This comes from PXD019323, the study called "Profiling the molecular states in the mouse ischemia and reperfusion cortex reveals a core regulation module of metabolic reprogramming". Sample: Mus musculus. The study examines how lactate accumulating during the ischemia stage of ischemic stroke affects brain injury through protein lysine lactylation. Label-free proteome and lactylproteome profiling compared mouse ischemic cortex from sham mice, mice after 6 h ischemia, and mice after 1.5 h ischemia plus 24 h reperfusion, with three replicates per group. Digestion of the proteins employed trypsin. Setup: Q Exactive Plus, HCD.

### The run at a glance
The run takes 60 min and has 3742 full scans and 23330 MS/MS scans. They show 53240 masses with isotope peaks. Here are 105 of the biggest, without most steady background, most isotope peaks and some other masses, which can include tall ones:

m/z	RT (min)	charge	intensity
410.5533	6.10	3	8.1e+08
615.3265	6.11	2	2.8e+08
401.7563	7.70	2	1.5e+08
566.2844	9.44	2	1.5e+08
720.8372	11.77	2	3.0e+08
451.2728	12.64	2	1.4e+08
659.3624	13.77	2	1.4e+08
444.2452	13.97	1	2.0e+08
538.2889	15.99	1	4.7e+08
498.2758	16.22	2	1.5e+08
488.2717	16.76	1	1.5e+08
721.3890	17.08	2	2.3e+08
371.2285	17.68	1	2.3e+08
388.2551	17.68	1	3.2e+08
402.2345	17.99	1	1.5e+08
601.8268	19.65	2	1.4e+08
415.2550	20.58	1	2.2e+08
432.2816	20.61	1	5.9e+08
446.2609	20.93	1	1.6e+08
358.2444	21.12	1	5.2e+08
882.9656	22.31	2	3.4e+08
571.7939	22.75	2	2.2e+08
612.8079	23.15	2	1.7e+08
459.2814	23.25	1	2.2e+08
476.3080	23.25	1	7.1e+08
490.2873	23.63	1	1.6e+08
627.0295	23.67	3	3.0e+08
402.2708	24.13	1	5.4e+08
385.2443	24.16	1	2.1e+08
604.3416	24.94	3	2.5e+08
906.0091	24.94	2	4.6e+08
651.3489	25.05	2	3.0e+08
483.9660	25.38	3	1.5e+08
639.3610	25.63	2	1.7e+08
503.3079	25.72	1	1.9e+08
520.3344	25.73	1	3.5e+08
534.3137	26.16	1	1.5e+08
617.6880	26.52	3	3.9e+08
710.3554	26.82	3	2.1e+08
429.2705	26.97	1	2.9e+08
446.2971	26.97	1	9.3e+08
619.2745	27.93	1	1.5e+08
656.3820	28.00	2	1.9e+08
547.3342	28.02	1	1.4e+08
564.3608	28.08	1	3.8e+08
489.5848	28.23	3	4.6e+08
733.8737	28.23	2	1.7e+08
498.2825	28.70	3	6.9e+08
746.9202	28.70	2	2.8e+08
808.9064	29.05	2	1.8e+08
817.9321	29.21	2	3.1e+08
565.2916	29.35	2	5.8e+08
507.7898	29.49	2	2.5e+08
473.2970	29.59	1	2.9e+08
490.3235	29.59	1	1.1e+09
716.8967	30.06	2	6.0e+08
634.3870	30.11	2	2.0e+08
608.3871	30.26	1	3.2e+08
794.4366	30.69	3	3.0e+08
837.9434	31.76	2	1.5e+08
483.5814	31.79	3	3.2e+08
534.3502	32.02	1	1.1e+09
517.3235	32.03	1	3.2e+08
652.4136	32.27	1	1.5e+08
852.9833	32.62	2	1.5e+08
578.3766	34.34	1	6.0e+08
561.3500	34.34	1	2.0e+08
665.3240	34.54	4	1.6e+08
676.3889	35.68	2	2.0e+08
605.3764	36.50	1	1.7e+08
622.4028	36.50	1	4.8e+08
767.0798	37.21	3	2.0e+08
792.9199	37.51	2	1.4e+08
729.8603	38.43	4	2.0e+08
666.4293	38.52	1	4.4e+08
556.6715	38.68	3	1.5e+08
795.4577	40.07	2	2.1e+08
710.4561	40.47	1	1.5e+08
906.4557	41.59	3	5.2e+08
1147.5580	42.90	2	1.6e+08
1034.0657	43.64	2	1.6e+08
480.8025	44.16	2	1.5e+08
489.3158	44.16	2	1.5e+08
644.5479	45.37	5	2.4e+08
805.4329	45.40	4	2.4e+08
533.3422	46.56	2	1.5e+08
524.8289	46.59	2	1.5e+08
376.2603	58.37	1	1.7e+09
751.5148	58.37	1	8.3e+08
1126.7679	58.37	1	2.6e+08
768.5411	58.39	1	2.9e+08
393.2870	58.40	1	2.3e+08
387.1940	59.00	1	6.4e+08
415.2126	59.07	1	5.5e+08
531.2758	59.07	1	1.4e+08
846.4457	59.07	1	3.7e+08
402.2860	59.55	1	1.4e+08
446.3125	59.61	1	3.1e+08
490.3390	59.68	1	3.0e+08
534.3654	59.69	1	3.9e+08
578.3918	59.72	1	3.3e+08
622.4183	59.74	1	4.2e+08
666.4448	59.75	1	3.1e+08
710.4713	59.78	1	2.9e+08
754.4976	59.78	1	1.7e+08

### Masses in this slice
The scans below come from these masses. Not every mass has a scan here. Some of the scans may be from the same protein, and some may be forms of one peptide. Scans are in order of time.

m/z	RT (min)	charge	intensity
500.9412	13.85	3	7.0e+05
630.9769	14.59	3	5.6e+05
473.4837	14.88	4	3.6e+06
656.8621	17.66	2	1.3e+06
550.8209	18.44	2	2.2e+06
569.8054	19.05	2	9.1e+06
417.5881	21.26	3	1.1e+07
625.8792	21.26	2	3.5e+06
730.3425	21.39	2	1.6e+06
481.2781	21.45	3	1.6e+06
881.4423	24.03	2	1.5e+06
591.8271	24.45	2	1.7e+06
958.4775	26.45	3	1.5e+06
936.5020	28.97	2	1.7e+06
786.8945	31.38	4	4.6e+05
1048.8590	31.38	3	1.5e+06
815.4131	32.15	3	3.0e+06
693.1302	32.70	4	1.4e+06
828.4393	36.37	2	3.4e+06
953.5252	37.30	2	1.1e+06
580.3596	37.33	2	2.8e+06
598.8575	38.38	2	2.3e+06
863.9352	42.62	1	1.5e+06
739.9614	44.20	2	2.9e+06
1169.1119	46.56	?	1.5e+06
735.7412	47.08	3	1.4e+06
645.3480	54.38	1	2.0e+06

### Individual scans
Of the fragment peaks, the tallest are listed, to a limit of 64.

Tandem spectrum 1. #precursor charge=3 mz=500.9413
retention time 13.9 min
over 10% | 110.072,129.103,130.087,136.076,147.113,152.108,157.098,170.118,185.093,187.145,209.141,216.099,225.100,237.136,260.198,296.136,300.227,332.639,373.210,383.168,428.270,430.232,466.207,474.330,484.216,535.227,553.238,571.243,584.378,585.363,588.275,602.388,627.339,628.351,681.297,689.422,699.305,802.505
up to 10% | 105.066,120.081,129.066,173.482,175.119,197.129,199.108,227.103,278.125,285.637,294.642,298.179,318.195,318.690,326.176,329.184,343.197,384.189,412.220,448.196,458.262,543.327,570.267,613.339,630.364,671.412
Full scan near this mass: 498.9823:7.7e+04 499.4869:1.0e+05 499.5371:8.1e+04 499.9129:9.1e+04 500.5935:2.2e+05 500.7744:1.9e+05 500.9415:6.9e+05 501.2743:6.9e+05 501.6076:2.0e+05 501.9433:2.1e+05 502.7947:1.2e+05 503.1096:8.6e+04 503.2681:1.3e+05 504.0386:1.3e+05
Peak labels: {"y1": 147.113, "y2": 260.198, "y3": 474.330, "y4": 602.388, "y5": 689.422, "y6": 802.505, "b3": 296.136, "b4": 383.168, "b5": 484.216, "b6": 571.243, "b7": 699.305, "y1-H2O": 129.103, "y1-NH3": 130.087, "y4-H2O": 584.378, "y4-NH3": 585.363, "y5-H2O": 671.412, "b3-H2O": 278.125, "b5-H2O": 466.207, "b6-H2O": 553.238, "b7-H2O": 681.297, "SQ internal": 216.099, "SH internal": 225.100, "SQL internal": 329.184, "QK[+86.0368] internal": 343.197, "SQK[+86.0368]-H2O internal": 412.220, "SQK[+86.0368] internal": 430.232, "imm. H": 110.072}
Match: ASHSTSQLSQK[+86.0368]LK, probability 90%
Source protein: WD repeat-containing protein 37 (Wdr37, Q8CBE3)

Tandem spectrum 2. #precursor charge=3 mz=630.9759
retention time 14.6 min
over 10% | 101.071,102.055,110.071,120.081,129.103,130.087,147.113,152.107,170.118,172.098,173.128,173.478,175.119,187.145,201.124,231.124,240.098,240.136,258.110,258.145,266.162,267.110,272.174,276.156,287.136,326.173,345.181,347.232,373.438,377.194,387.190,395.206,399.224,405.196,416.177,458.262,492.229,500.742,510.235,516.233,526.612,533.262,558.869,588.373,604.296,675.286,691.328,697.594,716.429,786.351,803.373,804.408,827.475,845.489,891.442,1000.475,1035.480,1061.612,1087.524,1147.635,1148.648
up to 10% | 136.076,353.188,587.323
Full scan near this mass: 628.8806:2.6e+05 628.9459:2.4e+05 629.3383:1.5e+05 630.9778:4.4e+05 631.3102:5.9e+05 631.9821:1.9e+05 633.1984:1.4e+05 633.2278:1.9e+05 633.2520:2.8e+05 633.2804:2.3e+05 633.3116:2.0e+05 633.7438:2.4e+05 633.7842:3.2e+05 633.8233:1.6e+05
Peak labels: {"y1": 147.113, "y2": 276.156, "y9": 1000.475, "y9 2+": 500.742, "b2": 258.145, "b4": 458.262, "b8": 804.408, "b9": 891.442, "y1-H2O": 129.103, "y1-NH3": 130.087, "y9-NH3 2+": 492.229, "b2-H2O": 240.136, "a1": 173.128, "imm. Q": 101.071, "imm. E": 102.055}
Match: K[+72.0211]GVTTGTSSAPQPSM[+15.9949]PEK, probability 35%
Source protein: Myosin XVIIIb (Myo18b, E9PV66), if the peptide is right

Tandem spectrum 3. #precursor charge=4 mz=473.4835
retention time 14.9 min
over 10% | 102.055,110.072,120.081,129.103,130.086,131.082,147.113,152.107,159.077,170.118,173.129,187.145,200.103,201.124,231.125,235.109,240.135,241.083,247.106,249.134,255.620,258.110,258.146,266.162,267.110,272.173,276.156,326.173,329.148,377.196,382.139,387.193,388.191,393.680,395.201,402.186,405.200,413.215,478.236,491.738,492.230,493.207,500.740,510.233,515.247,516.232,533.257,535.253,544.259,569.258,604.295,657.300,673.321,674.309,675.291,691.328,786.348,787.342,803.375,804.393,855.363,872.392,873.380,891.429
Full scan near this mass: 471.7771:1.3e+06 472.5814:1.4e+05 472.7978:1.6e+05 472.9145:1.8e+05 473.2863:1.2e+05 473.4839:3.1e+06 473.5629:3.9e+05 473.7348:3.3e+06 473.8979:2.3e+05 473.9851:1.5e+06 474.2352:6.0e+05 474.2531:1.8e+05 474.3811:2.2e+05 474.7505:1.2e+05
Peak labels: {"y1": 147.113, "y2": 276.156, "y9 2+": 500.740, "y10 2+": 544.259, "b2": 258.146, "y1-H2O": 129.103, "y1-NH3": 130.086, "y9-H2O 2+": 491.738, "y9-NH3 2+": 492.230, "y10-H2O 2+": 535.253, "b2-H2O": 240.135, "a1": 173.129, "imm. E": 102.055}
Match: K[+72.0211]GVTTGTSSAPQPSM[+15.9949]PEK, probability 40%
Source protein: Myosin XVIIIb (Myo18b, E9PV66), if the peptide is right

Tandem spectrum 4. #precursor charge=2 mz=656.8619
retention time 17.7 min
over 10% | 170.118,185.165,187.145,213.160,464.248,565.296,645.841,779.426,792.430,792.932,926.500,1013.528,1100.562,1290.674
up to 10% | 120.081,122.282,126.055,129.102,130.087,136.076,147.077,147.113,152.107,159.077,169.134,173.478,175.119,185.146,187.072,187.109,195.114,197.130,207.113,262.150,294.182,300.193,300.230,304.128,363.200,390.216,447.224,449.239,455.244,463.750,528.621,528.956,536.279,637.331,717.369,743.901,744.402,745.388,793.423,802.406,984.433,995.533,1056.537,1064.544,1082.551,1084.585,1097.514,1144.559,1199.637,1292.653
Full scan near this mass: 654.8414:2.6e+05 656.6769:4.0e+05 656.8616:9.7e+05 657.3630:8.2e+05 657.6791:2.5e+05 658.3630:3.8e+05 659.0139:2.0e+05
Peak labels: {"y1": 175.119, "y2": 262.150, "y3": 363.200, "y4": 464.248, "y5": 565.296, "y6": 779.426, "y6 2+": 390.216, "y7": 926.500, "y7 2+": 463.750, "y8": 1013.528, "y9": 1100.562, "y10": 1199.637, "b2": 213.160, "b3": 300.193, "y4-NH3": 447.224, "y7-NH3 2+": 455.244, "y9-H2O": 1082.551, "a2": 185.165, "VS internal": 187.109, "SFK[+86.0368] internal": 449.239, "imm. F": 120.081}
Match: IVSSFK[+86.0368]TTTSR, probability 90%
Source protein: WD repeat-containing protein 37 (Wdr37, Q8CBE3)

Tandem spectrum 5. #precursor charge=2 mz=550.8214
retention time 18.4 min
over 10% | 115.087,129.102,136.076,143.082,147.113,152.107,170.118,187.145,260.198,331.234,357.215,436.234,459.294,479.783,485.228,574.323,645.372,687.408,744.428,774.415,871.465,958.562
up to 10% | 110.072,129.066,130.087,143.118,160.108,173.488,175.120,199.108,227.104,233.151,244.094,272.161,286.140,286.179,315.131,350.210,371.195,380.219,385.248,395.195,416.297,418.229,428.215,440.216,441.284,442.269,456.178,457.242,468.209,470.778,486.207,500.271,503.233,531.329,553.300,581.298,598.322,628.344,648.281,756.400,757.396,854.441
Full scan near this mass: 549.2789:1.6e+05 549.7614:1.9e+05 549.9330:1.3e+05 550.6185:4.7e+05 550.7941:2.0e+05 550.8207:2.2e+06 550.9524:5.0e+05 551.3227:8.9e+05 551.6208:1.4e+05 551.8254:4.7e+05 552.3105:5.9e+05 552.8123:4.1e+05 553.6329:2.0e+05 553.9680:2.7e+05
Peak labels: {"y1": 147.113, "y2": 260.198, "y3": 331.234, "y4": 459.294, "y5": 574.323, "y6": 687.408, "y7": 744.428, "y8": 958.562, "y8 2+": 479.783, "b2": 143.082, "b3": 357.215, "y1-H2O": 129.102, "y1-NH3": 130.087, "y4-H2O": 441.284, "y4-NH3": 442.269, "y8-H2O 2+": 470.778, "a2": 115.087, "GLD internal": 286.140, "DQA internal": 315.131, "K[+86.0368]GL internal": 385.248, "LDQA internal": 428.215, "K[+86.0368]GLD internal": 500.271}
Match: AAK[+86.0368]GLDQALK, probability 90%
Source protein: Zinc finger C2HC domain-containing protein 1A (Zc2hc1a, Q8BJH1)

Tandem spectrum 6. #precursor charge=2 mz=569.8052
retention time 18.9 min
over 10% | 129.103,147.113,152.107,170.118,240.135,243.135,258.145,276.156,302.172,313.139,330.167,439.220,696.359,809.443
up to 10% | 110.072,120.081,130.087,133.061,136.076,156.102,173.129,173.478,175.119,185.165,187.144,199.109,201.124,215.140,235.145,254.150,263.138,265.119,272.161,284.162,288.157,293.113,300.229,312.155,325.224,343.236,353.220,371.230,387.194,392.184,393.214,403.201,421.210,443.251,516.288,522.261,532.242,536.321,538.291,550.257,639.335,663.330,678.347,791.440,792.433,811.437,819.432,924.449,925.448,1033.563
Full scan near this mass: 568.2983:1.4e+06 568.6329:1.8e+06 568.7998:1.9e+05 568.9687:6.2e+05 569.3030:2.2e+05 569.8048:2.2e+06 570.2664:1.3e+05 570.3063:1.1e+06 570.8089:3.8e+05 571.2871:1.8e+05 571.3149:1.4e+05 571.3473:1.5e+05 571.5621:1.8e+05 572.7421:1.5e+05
Peak labels: {"y1": 147.113, "y2": 276.156, "y3": 439.220, "y4": 538.291, "y5": 639.335, "y6": 696.359, "y7": 809.443, "b2": 330.167, "b3": 443.251, "y1-H2O": 129.103, "y1-NH3": 130.087, "y2-H2O": 258.145, "y3-H2O": 421.210, "y6-H2O": 678.347, "b2-H2O": 312.155, "b2-NH3": 313.139, "a2": 302.172, "TV-CO internal": 173.129, "TV internal": 201.124, "VY-CO internal": 235.145, "LGT-H2O internal": 254.150, "VY internal": 263.138, "YE-CO internal": 265.119, "LGT internal": 272.161, "YE internal": 293.113, "LGTV internal": 371.230, "VYE internal": 392.184, "imm. Y": 136.076}
Match: DK[+86.0368]LGTVYEK, probability 90%
Source protein: Heat shock 70 kDa protein 4L (Hspa4l, P48722)

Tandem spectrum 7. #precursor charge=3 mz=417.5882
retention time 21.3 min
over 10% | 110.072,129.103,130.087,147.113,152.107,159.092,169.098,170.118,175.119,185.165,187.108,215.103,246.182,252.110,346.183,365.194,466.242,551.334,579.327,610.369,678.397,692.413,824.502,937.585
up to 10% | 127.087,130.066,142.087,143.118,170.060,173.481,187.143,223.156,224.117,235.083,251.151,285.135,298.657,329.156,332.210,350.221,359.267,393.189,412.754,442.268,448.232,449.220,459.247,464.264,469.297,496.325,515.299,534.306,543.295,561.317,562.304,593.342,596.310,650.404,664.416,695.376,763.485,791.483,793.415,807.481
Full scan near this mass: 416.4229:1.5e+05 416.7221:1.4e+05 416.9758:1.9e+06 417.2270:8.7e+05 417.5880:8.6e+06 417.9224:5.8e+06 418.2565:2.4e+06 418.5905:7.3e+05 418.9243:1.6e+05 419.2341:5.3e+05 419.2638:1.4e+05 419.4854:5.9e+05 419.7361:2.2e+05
Peak labels: {"y1": 147.113, "y2": 246.182, "y3": 359.267, "y4": 496.325, "y5": 610.369, "y6": 824.502, "y6 2+": 412.754, "y7": 937.585, "y7 2+": 469.297, "b2": 215.103, "y1-H2O": 129.103, "y1-NH3": 130.087, "y5-NH3": 593.342, "y6-NH3": 807.481, "a2": 187.108, "HL-CO internal": 223.156, "NH-CO internal": 224.117, "HL internal": 251.151, "NH internal": 252.110, "HLV internal": 350.221, "NHL internal": 365.194, "LK[+86.0368]N internal": 442.268, "NHLV internal": 464.264, "K[+86.0368]NH internal": 466.242, "LK[+86.0368]NH internal": 579.327, "imm. H": 110.072}
Match: VDVLK[+86.0368]NHLVK, probability 90%
Source protein: Serine/threonine-protein phosphatase 2B catalytic subunit beta isoform (Ppp3cb, P48453)

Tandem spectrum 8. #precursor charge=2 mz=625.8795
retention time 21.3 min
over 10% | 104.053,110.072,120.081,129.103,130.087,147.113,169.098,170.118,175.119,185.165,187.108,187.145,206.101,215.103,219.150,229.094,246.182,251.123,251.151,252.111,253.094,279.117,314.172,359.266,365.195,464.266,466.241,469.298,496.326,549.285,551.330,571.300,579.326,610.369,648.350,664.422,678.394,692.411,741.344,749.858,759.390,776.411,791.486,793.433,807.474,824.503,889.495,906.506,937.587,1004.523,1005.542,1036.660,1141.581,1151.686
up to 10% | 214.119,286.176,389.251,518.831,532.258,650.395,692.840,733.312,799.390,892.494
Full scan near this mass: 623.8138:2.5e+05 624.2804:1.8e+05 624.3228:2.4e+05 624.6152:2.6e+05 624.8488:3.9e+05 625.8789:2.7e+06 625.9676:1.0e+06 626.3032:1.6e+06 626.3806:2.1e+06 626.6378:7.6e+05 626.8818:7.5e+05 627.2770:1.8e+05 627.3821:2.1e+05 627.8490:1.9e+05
Same neutral mass as scan 7, in a different charge state and at about the same time. Shared peaks include that scan's y1, y2, y3, y4, y5, y6, y7 and y7 2+.
Peak labels: {"y1": 147.113, "y2": 246.182, "y3": 359.266, "y4": 496.326, "y5": 610.369, "y6": 824.503, "y7": 937.587, "y7 2+": 469.298, "y8": 1036.660, "y8 2+": 518.831, "y9": 1151.686, "b2": 215.103, "b3": 314.172, "b7": 892.494, "y1-H2O": 129.103, "y1-NH3": 130.087, "y6-NH3": 807.474, "a2": 187.108, "a3": 286.176, "NHL internal": 365.195, "NHLV internal": 464.266, "K[+86.0368]NH internal": 466.241, "LK[+86.0368]NH internal": 579.326, "imm. H": 110.072}
Match: VDVLK[+86.0368]NHLVK, probability 90%
Source protein: Serine/threonine-protein phosphatase 2B catalytic subunit beta isoform (Ppp3cb, P48453)

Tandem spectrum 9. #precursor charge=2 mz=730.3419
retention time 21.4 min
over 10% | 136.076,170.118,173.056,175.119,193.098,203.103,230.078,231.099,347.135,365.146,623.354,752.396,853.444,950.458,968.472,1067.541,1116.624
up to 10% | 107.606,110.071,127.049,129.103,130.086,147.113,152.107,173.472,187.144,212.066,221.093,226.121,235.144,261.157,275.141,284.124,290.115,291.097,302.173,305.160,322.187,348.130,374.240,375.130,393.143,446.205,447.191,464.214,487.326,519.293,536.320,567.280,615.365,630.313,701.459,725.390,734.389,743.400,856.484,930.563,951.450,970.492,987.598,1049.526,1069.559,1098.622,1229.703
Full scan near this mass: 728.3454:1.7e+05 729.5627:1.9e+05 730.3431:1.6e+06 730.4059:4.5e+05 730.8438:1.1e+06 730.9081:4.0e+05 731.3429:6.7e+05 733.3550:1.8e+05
Peak labels: {"y1": 175.119, "y2": 322.187, "y3": 536.320, "y4": 623.354, "y5": 752.396, "y6": 853.444, "y7": 968.472, "y8": 1067.541, "b2": 173.056, "b3": 230.078, "b4": 393.143, "y2-NH3": 305.160, "y3-NH3": 519.293, "y5-H2O": 734.389, "y7-H2O": 950.458, "y7-NH3": 951.450, "y8-H2O": 1049.526, "b3-H2O": 212.066, "b4-H2O": 375.130, "a4": 365.146, "GY-CO internal": 193.098, "TE-CO internal": 203.103, "GY internal": 221.093, "TE internal": 231.099, "SK[+86.0368] internal": 302.173, "imm. Y": 136.076}
Match: GDGYVDTESK[+86.0368]FR, probability 90%
Source protein: Selenoprotein W (Selenow, P63300)

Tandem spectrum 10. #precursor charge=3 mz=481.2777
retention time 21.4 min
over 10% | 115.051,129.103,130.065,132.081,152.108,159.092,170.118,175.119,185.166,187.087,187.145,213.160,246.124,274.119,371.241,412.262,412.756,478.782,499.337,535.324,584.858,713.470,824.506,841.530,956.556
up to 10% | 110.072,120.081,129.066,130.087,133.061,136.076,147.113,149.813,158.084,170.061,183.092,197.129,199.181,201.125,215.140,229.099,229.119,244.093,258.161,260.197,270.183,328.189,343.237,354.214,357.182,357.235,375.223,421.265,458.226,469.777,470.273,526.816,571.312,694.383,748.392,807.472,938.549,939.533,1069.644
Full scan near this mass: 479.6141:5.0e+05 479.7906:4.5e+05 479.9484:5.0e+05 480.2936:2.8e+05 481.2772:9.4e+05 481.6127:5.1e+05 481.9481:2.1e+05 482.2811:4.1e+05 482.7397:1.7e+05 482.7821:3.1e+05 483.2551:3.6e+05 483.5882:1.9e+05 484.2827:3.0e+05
Peak labels: {"y1": 175.119, "y3": 371.241, "y4": 499.337, "y5": 713.470, "y5 2+": 357.235, "y6": 841.530, "y6 2+": 421.265, "y7": 956.556, "y7 2+": 478.782, "y8": 1069.644, "y8 2+": 535.324, "y9 2+": 584.858, "b2": 274.119, "y3-NH3": 354.214, "y6-NH3": 824.506, "y6-NH3 2+": 412.756, "y7-H2O": 938.549, "y7-NH3": 939.533, "y7-H2O 2+": 469.777, "y7-NH3 2+": 470.273, "a2": 246.124, "VI-CO internal": 185.166, "PV internal": 197.129, "ID-CO internal": 201.125, "VI internal": 213.160, "ID internal": 229.119, "DQ internal": 244.093, "VID internal": 328.189, "K[+86.0368]K internal": 343.237, "DQK[+86.0368] internal": 458.226, "IDQK[+86.0368] internal": 571.312, "imm. W": 159.092}
Match: SWVIDQK[+86.0368]KPVR, probability 90%
Source protein: Obg-like ATPase 1 (Ola1, Q9CZ30)

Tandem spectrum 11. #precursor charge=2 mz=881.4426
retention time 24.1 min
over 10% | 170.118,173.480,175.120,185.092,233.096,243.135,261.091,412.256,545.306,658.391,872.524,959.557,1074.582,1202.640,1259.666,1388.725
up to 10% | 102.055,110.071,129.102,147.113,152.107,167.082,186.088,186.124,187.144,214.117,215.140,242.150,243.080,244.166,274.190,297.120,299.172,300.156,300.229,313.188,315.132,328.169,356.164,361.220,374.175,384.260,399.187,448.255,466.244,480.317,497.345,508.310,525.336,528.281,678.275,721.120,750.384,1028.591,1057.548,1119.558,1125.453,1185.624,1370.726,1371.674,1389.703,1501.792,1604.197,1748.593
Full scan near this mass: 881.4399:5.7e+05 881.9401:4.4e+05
Peak labels: {"y1": 175.120, "y2": 274.190, "y3": 361.220, "y4": 448.255, "y5": 545.306, "y6": 658.391, "y7": 872.524, "y8": 959.557, "y9": 1074.582, "y10": 1202.640, "y11": 1259.666, "y13": 1501.792, "b2": 261.091, "b3": 374.175, "y5-NH3": 528.281, "y9-NH3": 1057.548, "y10-NH3": 1185.624, "y12-NH3": 1371.674, "b2-H2O": 243.080, "b3-H2O": 356.164, "a1": 102.055, "a2": 233.096, "PS-H2O internal": 167.082, "PS internal": 185.092, "GQ internal": 186.088, "LE-CO internal": 215.140, "LE internal": 243.135, "EGQ-H2O internal": 297.120, "LEG internal": 300.156, "EGQ internal": 315.132}
Match: EMLEGQDSK[+86.0368]LPSSVR, probability 90%
Source protein: WD repeat-containing protein 37 (Wdr37, Q8CBE3)

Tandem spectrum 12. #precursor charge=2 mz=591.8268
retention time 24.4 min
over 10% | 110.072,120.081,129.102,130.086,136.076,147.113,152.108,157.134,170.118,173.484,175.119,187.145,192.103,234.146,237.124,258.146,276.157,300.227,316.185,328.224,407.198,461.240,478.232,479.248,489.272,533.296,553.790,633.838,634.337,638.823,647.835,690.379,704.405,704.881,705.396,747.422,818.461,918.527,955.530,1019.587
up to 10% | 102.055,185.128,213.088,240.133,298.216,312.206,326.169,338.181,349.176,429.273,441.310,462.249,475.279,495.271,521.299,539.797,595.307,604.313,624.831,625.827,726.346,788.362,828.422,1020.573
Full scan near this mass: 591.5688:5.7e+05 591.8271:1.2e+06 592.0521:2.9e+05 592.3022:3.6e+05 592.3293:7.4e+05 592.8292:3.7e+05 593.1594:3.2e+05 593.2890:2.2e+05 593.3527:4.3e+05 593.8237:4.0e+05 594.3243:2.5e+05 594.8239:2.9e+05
Peak labels: {"y1": 147.113, "y2": 276.157, "y3": 407.198, "y4": 478.232, "y6": 704.405, "y7": 918.527, "y8": 1019.587, "b3": 479.248, "y1-H2O": 129.102, "y1-NH3": 130.086, "y2-H2O": 258.146, "b3-H2O": 461.240, "a2": 237.124, "IIA internal": 298.216, "TK[+86.0368]I internal": 429.273, "K[+86.0368]II internal": 441.310, "imm. E": 102.055, "imm. Y": 136.076}
Match: YTK[+86.0368]IIAMEK, probability 90%
Source protein: Polyribonucleotide nucleotidyltransferase 1, mitochondrial (Pnpt1, Q8K1R3)

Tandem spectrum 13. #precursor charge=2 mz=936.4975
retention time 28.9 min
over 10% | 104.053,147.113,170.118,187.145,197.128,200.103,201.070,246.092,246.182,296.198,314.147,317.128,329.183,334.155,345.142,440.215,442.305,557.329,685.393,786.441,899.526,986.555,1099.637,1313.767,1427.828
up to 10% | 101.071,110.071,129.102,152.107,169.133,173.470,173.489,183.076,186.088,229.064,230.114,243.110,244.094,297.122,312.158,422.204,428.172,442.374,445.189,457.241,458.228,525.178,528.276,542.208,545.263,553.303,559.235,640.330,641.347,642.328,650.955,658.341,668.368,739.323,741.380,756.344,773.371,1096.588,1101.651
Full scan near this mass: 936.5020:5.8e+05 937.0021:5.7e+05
Peak labels: {"y1": 147.113, "y2": 246.182, "y4": 442.305, "y5": 557.329, "y6": 685.393, "y7": 786.441, "y8": 899.526, "y9": 986.555, "y10": 1099.637, "y11": 1313.767, "y12": 1427.828, "b2": 246.092, "b3": 317.128, "b4": 445.189, "b5": 559.235, "b6": 773.371, "b11 2+": 658.341, "y1-H2O": 129.102, "y6-NH3": 668.368, "b2-NH3": 229.064, "b5-NH3": 542.208, "b6-NH3": 756.344, "PV-CO internal": 169.133, "NA internal": 186.088, "PV internal": 197.128, "AQ internal": 200.103, "TQ internal": 230.114, "QN internal": 243.110, "QD internal": 244.094, "PVV internal": 296.198, "DPV internal": 312.158, "NAQ internal": 314.147, "NK[+86.0368] internal": 329.183, "TQD internal": 345.142, "QDPV internal": 440.215, "QNK[+86.0368] internal": 457.241, "LTQD internal": 458.228, "imm. Q": 101.071, "imm. M": 104.053}
Match: MNAQNK[+86.0368]LSLTQDPVVK, probability 90%
Source protein: Heat shock 70 kDa protein 4L (Hspa4l, P48722)

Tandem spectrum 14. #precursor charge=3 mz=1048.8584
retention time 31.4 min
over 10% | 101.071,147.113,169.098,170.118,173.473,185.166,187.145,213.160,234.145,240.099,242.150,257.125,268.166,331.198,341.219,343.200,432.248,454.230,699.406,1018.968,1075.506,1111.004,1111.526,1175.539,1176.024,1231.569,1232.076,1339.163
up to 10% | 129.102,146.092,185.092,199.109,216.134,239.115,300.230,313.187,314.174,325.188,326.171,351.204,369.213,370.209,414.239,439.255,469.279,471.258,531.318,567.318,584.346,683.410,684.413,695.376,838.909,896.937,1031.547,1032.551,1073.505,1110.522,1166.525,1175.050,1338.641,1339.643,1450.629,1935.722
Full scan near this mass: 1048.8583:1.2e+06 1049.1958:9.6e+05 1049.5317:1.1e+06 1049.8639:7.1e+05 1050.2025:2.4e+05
Peak labels: {"y1": 147.113, "y2": 234.145, "y3": 331.198, "y4": 432.248, "y5": 531.318, "y7": 699.406, "y11": 1031.547, "y17 2+": 838.909, "y22 2+": 1110.522, "y23 2+": 1175.050, "y24 2+": 1231.569, "y25 2+": 1338.641, "b2": 213.160, "b3": 341.219, "b4": 469.279, "b5": 683.410, "y1-H2O": 129.102, "y2-H2O": 216.134, "y3-H2O": 313.187, "y3-NH3": 314.174, "y4-H2O": 414.239, "y6-H2O": 584.346, "y23-NH3 2+": 1166.525, "a2": 185.166, "AP internal": 169.098, "PS internal": 185.092, "TP internal": 199.109, "LQ internal": 242.150, "QQ internal": 257.125, "PAV internal": 268.166, "QK[+86.0368] internal": 343.200, "PAVT internal": 369.213, "LQQ internal": 370.209, "QQK[+86.0368] internal": 471.258, "imm. Q": 101.071, "y11 M+1": 1032.551, "y24 2+ M+1": 1232.076}
Match: VLQQK[+86.0368]LEAIEDDSGRETDSSSAPAVTPSK, probability 90%
Source protein: Ubiquitin carboxyl-terminal hydrolase 14 (Usp14, Q9JMA1)

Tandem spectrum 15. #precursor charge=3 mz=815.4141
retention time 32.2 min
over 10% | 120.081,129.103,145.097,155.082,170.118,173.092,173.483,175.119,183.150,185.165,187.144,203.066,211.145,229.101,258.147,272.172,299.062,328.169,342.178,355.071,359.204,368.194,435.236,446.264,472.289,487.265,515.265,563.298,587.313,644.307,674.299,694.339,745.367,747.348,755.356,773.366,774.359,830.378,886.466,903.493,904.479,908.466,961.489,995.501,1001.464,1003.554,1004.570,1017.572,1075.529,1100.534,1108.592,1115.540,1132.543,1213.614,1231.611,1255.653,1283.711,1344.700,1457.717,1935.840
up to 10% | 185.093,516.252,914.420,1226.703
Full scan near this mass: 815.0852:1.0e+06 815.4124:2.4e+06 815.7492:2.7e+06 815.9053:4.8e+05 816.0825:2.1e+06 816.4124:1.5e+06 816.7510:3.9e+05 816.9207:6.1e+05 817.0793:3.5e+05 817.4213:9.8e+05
Peak labels: {"y1": 175.119, "y3": 359.204, "y4": 472.289, "y5": 587.313, "y6": 747.348, "y7": 961.489, "y8": 1075.529, "y9": 1132.543, "y10": 1231.611, "y11": 1344.700, "b6": 674.299, "b7": 773.366, "b9": 1001.464, "b10": 1100.534, "b11": 1213.614, "y3-NH3": 342.178, "b2-NH3": 211.145, "b7-H2O": 755.356, "PS internal": 185.093, "DS internal": 203.066, "PM internal": 229.101, "VPM internal": 328.169}
Match: VKDSEDVPMVLVGNK[+86.0368]C[+57.0215]DLPSR, probability 90%
Source protein: GTPase KRas (Kras, P32883)

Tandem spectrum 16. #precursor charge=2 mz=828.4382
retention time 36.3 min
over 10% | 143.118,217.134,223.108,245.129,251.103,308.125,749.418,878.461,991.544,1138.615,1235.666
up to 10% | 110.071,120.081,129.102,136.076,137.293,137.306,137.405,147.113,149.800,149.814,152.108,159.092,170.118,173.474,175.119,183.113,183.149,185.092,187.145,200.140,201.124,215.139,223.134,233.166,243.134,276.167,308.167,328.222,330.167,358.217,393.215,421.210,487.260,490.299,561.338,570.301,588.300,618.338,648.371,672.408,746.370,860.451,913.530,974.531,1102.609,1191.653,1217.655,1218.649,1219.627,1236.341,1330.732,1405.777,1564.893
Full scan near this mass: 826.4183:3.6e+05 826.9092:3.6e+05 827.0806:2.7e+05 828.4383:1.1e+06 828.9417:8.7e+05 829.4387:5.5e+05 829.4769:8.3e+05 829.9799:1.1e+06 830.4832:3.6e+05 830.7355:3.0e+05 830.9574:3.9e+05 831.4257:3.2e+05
Peak labels: {"y1": 175.119, "y2": 276.167, "y3": 490.299, "y4": 561.338, "y5": 648.371, "y6": 749.418, "y7": 878.461, "y8": 991.544, "y9": 1138.615, "y10": 1235.666, "y10 2+": 618.338, "y12": 1405.777, "b2": 251.103, "b3": 308.125, "b4": 421.210, "y7-H2O": 860.451, "y10-H2O": 1217.655, "y10-NH3": 1218.649, "y11-H2O": 1330.732, "a2": 223.108, "a4": 393.215, "IE-CO internal": 215.139, "PF-CO internal": 217.134, "IE internal": 243.134, "PF internal": 245.129, "IPF internal": 358.217, "PFIE internal": 487.260, "imm. F": 120.081, "imm. Y": 136.076}
Match: SYGIPFIETSAK[+86.0368]TR, probability 90%
Source protein: GTPase KRas (Kras, P32883) (or a close relative)

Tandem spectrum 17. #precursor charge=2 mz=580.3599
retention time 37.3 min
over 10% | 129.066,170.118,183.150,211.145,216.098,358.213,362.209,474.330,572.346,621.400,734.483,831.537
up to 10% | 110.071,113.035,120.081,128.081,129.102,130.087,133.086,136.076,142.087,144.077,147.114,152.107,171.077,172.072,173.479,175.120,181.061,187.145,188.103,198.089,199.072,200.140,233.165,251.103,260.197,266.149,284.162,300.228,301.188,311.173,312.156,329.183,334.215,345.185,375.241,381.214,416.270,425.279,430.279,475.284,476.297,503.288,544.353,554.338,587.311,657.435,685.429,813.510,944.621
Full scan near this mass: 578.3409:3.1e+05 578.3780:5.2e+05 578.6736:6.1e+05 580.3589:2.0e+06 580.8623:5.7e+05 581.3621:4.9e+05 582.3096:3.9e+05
Peak labels: {"y1": 147.114, "y2": 260.197, "y3": 474.330, "y4": 621.400, "y5": 734.483, "y6": 831.537, "y6 2+": 416.270, "y7": 944.621, "b2": 216.098, "b3": 329.183, "y1-H2O": 129.102, "y1-NH3": 130.087, "b2-H2O": 198.089, "b2-NH3": 199.072, "b3-H2O": 311.173, "b3-NH3": 312.156, "a2": 188.103, "a3": 301.188, "LP-CO internal": 183.150, "LP internal": 211.145, "FK[+86.0368]-CO internal": 334.215, "PIF internal": 358.213, "FK[+86.0368] internal": 362.209, "PIFK[+86.0368] internal": 572.346, "PIFK[+86.0368]L internal": 685.429, "imm. F": 120.081}
Match: TNLPIFK[+86.0368]LK, probability 90%
Source protein: Sorting nexin-3 (Snx3, O70492) (or a close relative)

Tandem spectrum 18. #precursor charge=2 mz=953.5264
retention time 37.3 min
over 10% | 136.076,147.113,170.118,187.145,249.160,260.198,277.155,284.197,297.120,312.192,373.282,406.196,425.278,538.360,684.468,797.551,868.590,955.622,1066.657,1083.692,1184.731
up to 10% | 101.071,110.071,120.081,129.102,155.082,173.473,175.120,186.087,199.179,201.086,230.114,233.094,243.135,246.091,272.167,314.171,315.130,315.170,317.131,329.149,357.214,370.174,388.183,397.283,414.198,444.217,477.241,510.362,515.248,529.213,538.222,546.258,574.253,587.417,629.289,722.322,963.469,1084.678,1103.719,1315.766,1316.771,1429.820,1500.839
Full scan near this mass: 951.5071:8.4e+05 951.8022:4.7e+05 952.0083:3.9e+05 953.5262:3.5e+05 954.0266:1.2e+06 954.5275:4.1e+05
Peak labels: {"y1": 147.113, "y2": 260.198, "y3": 373.282, "y4": 587.417, "y5": 684.468, "y6": 797.551, "y7": 868.590, "y8": 955.622, "y9": 1083.692, "y10": 1184.731, "y11": 1315.766, "y12": 1429.820, "y13": 1500.839, "b2": 277.155, "b3": 406.196, "b4": 477.241, "b6": 722.322, "y1-H2O": 129.102, "y9-NH3": 1066.657, "b3-H2O": 388.183, "b5-NH3": 574.253, "a2": 249.160, "AN internal": 186.087, "EA internal": 201.086, "TQ internal": 230.114, "MT internal": 233.094, "LE internal": 243.135, "NM internal": 246.091, "PK[+86.0368]-CO internal": 284.197, "EAN-H2O internal": 297.120, "PK[+86.0368] internal": 312.192, "LEA internal": 314.171, "EAN internal": 315.130, "ANM internal": 317.131, "LPK[+86.0368] internal": 425.278, "LPK[+86.0368]I internal": 538.360, "imm. Q": 101.071, "imm. Y": 136.076, "y11 M+1": 1316.771}
Match: YLEANMTQSALPK[+86.0368]IIK, probability 90%
Source protein: Obg-like ATPase 1 (Ola1, Q9CZ30)

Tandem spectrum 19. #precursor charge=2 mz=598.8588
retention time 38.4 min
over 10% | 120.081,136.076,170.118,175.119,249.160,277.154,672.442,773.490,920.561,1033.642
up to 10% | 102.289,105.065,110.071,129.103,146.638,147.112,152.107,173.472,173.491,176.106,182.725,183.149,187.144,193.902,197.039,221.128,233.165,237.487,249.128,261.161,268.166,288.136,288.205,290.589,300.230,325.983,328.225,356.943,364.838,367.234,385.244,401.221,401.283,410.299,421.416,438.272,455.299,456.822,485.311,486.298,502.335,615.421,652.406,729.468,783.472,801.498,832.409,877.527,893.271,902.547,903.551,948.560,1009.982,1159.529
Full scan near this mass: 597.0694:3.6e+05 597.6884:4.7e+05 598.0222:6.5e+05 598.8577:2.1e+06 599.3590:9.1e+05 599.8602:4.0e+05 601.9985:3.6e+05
Peak labels: {"y1": 175.119, "y2": 288.205, "y3": 502.335, "y4": 615.421, "y5": 672.442, "y6": 773.490, "y7": 920.561, "y8": 1033.642, "b2": 277.154, "y3-NH3": 485.311, "y7-H2O": 902.547, "a2": 249.160, "LF-CO internal": 233.165, "LF internal": 261.161, "LK[+86.0368]-CO internal": 300.230, "LK[+86.0368] internal": 328.225, "GLK[+86.0368] internal": 385.244, "imm. F": 120.081, "imm. Y": 136.076, "y7-H2O M+1": 903.551}
Match: YLFTGLK[+86.0368]LR, probability 90%
Source protein: Ubiquitin carboxyl-terminal hydrolase 14 (Usp14, Q9JMA1)

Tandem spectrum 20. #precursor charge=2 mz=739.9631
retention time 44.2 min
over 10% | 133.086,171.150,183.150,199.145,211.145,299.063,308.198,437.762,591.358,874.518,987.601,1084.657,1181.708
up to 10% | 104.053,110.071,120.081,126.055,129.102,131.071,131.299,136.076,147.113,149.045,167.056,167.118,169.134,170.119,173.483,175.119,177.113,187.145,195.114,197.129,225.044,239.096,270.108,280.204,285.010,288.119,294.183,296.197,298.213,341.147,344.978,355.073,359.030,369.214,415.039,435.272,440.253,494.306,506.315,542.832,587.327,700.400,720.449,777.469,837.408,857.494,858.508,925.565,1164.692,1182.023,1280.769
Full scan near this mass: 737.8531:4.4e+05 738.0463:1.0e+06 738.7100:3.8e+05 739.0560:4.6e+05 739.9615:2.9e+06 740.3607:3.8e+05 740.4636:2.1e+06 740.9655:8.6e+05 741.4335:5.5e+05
Peak labels: {"y1": 175.119, "y3": 435.272, "y4": 506.315, "y5": 720.449, "y6": 777.469, "y7": 874.518, "y7 2+": 437.762, "y8": 987.601, "y8 2+": 494.306, "y9": 1084.657, "y9 2+": 542.832, "y10": 1181.708, "y10 2+": 591.358, "y11": 1280.769, "b2": 199.145, "b3": 298.213, "y7-NH3": 857.494, "y10-NH3": 1164.692, "b3-H2O": 280.204, "a2": 171.150, "PP-CO internal": 167.118, "VP-CO internal": 169.134, "PL-CO internal": 183.150, "PP internal": 195.114, "VP internal": 197.129, "PL internal": 211.145, "VPP internal": 294.183, "VVP internal": 296.197, "PPL internal": 308.198, "PGK[+86.0368] internal": 369.214, "PGK[+86.0368]A internal": 440.253, "imm. F": 120.081}
Match: VVVPPLPGK[+86.0368]AFLR, probability 90%
Source protein: Sorting nexin-3 (Snx3, O70492)

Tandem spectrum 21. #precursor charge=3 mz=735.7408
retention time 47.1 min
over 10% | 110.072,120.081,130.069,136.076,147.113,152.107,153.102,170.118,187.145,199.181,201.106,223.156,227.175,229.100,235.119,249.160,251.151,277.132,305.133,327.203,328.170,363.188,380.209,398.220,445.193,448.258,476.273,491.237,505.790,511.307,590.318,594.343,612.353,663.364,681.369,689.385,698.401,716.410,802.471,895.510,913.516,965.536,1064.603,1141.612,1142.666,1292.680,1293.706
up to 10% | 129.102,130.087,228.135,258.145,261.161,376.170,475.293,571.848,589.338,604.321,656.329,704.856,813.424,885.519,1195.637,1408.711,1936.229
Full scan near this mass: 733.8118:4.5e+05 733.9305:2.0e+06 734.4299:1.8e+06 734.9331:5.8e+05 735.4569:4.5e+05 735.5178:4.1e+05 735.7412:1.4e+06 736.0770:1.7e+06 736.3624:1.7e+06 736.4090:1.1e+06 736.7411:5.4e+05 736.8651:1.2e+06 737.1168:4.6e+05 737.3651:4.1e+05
Peak labels: {"y1": 147.113, "y3": 363.188, "y4": 476.273, "y5": 590.318, "y6": 689.385, "y7": 802.471, "y8": 965.536, "y9": 1064.603, "y10": 1195.637, "b2": 251.151, "b3": 398.220, "b4": 511.307, "b5": 612.353, "b7": 913.516, "b8 2+": 505.790, "b9": 1141.612, "y1-H2O": 129.102, "y1-NH3": 130.087, "y2-H2O": 258.145, "y2-NH3 2+": 130.069, "b3-H2O": 380.209, "b5-H2O": 594.343, "b6-H2O": 681.369, "b7-H2O": 895.510, "b7-H2O 2+": 448.258, "a2": 223.156, "a7": 885.519, "PM-CO internal": 201.106, "NL internal": 228.135, "PM internal": 229.100, "LF internal": 261.161, "LVN internal": 327.203, "PMV internal": 328.170, "LFLT internal": 475.293, "PMVY internal": 491.237, "PMVYL internal": 604.321, "imm. H": 110.072, "imm. F": 120.081, "imm. Y": 136.076}
Match: HLFLTSK[+86.0368]PMVYLVNLSEK, probability 90%
Source protein: Obg-like ATPase 1 (Ola1, Q9CZ30)

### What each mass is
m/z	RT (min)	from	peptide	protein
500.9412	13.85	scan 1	ASHSTSQLSQK[+86.0368]LK	Wdr37
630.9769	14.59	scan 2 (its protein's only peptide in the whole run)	K[+72.0211]GVTTGTSSAPQPSM[+15.9949]PEK (only a guess)	Myo18b, if the peptide is right (rests on one peptide)
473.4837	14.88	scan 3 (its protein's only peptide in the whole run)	K[+72.0211]GVTTGTSSAPQPSM[+15.9949]PEK (only a guess)	Myo18b, if the peptide is right (rests on one peptide)
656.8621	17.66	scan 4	IVSSFK[+86.0368]TTTSR	Wdr37
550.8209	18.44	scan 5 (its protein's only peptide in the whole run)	AAK[+86.0368]GLDQALK	Zc2hc1a (rests on one peptide)
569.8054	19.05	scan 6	DK[+86.0368]LGTVYEK	Hspa4l
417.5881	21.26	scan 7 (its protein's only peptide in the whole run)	VDVLK[+86.0368]NHLVK	Ppp3cb (rests on one peptide)
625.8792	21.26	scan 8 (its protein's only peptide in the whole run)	VDVLK[+86.0368]NHLVK	Ppp3cb (rests on one peptide)
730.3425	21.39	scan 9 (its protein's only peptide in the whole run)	GDGYVDTESK[+86.0368]FR	Selenow (rests on one peptide)
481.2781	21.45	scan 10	SWVIDQK[+86.0368]KPVR	Ola1
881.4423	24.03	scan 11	EMLEGQDSK[+86.0368]LPSSVR	Wdr37
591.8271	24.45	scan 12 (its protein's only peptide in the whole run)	YTK[+86.0368]IIAMEK	Pnpt1 (rests on one peptide)
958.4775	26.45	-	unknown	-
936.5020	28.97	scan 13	MNAQNK[+86.0368]LSLTQDPVVK	Hspa4l
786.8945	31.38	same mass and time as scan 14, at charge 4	VLQQK[+86.0368]LEAIEDDSGRETDSSSAPAVTPSK	Usp14
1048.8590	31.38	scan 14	VLQQK[+86.0368]LEAIEDDSGRETDSSSAPAVTPSK	Usp14
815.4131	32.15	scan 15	VKDSEDVPMVLVGNK[+86.0368]C[+57.0215]DLPSR	Kras
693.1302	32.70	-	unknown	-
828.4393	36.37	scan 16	SYGIPFIETSAK[+86.0368]TR	Kras (or a close relative)
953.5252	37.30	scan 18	YLEANMTQSALPK[+86.0368]IIK	Ola1
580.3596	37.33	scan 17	TNLPIFK[+86.0368]LK	Snx3 (or a close relative)
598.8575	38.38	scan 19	YLFTGLK[+86.0368]LR	Usp14
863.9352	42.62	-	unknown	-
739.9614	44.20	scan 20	VVVPPLPGK[+86.0368]AFLR	Snx3
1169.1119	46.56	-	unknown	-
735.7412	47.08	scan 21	HLFLTSK[+86.0368]PMVYLVNLSEK	Ola1
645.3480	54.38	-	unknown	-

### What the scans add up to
- Scans 1, 4 and 11: 3 peptides of WD repeat-containing protein 37 (Wdr37, Q8CBE3). These scans cover residues 41-55, 111-123 and 133-143 of its 496 residues.
- Scans 6 and 13: 2 peptides of Heat shock 70 kDa protein 4L (Hspa4l, P48722). These scans cover residues 633-641 and 752-767 of its 838 residues.
- Scans 10, 18 and 21: 3 peptides of Obg-like ATPase 1 (Ola1, Q9CZ30). These scans cover residues 191-201, 217-234 and 282-297 of its 396 residues.
- Scans 14 and 19: 2 peptides of Ubiquitin carboxyl-terminal hydrolase 14 (Usp14, Q9JMA1). These scans cover residues 210-238 and 285-293 of its 493 residues.
- Scans 15 and 16: 2 peptides of GTPase KRas (Kras, P32883). These scans cover residues 103-123 and 136-149 of its 189 residues. 1 of the peptides could also come from a close relative.
- Scans 17 and 20: 2 peptides of Sorting nexin-3 (Snx3, O70492). These scans cover residues 55-63 and 87-99 of its 162 residues. 1 of the peptides could also come from a close relative.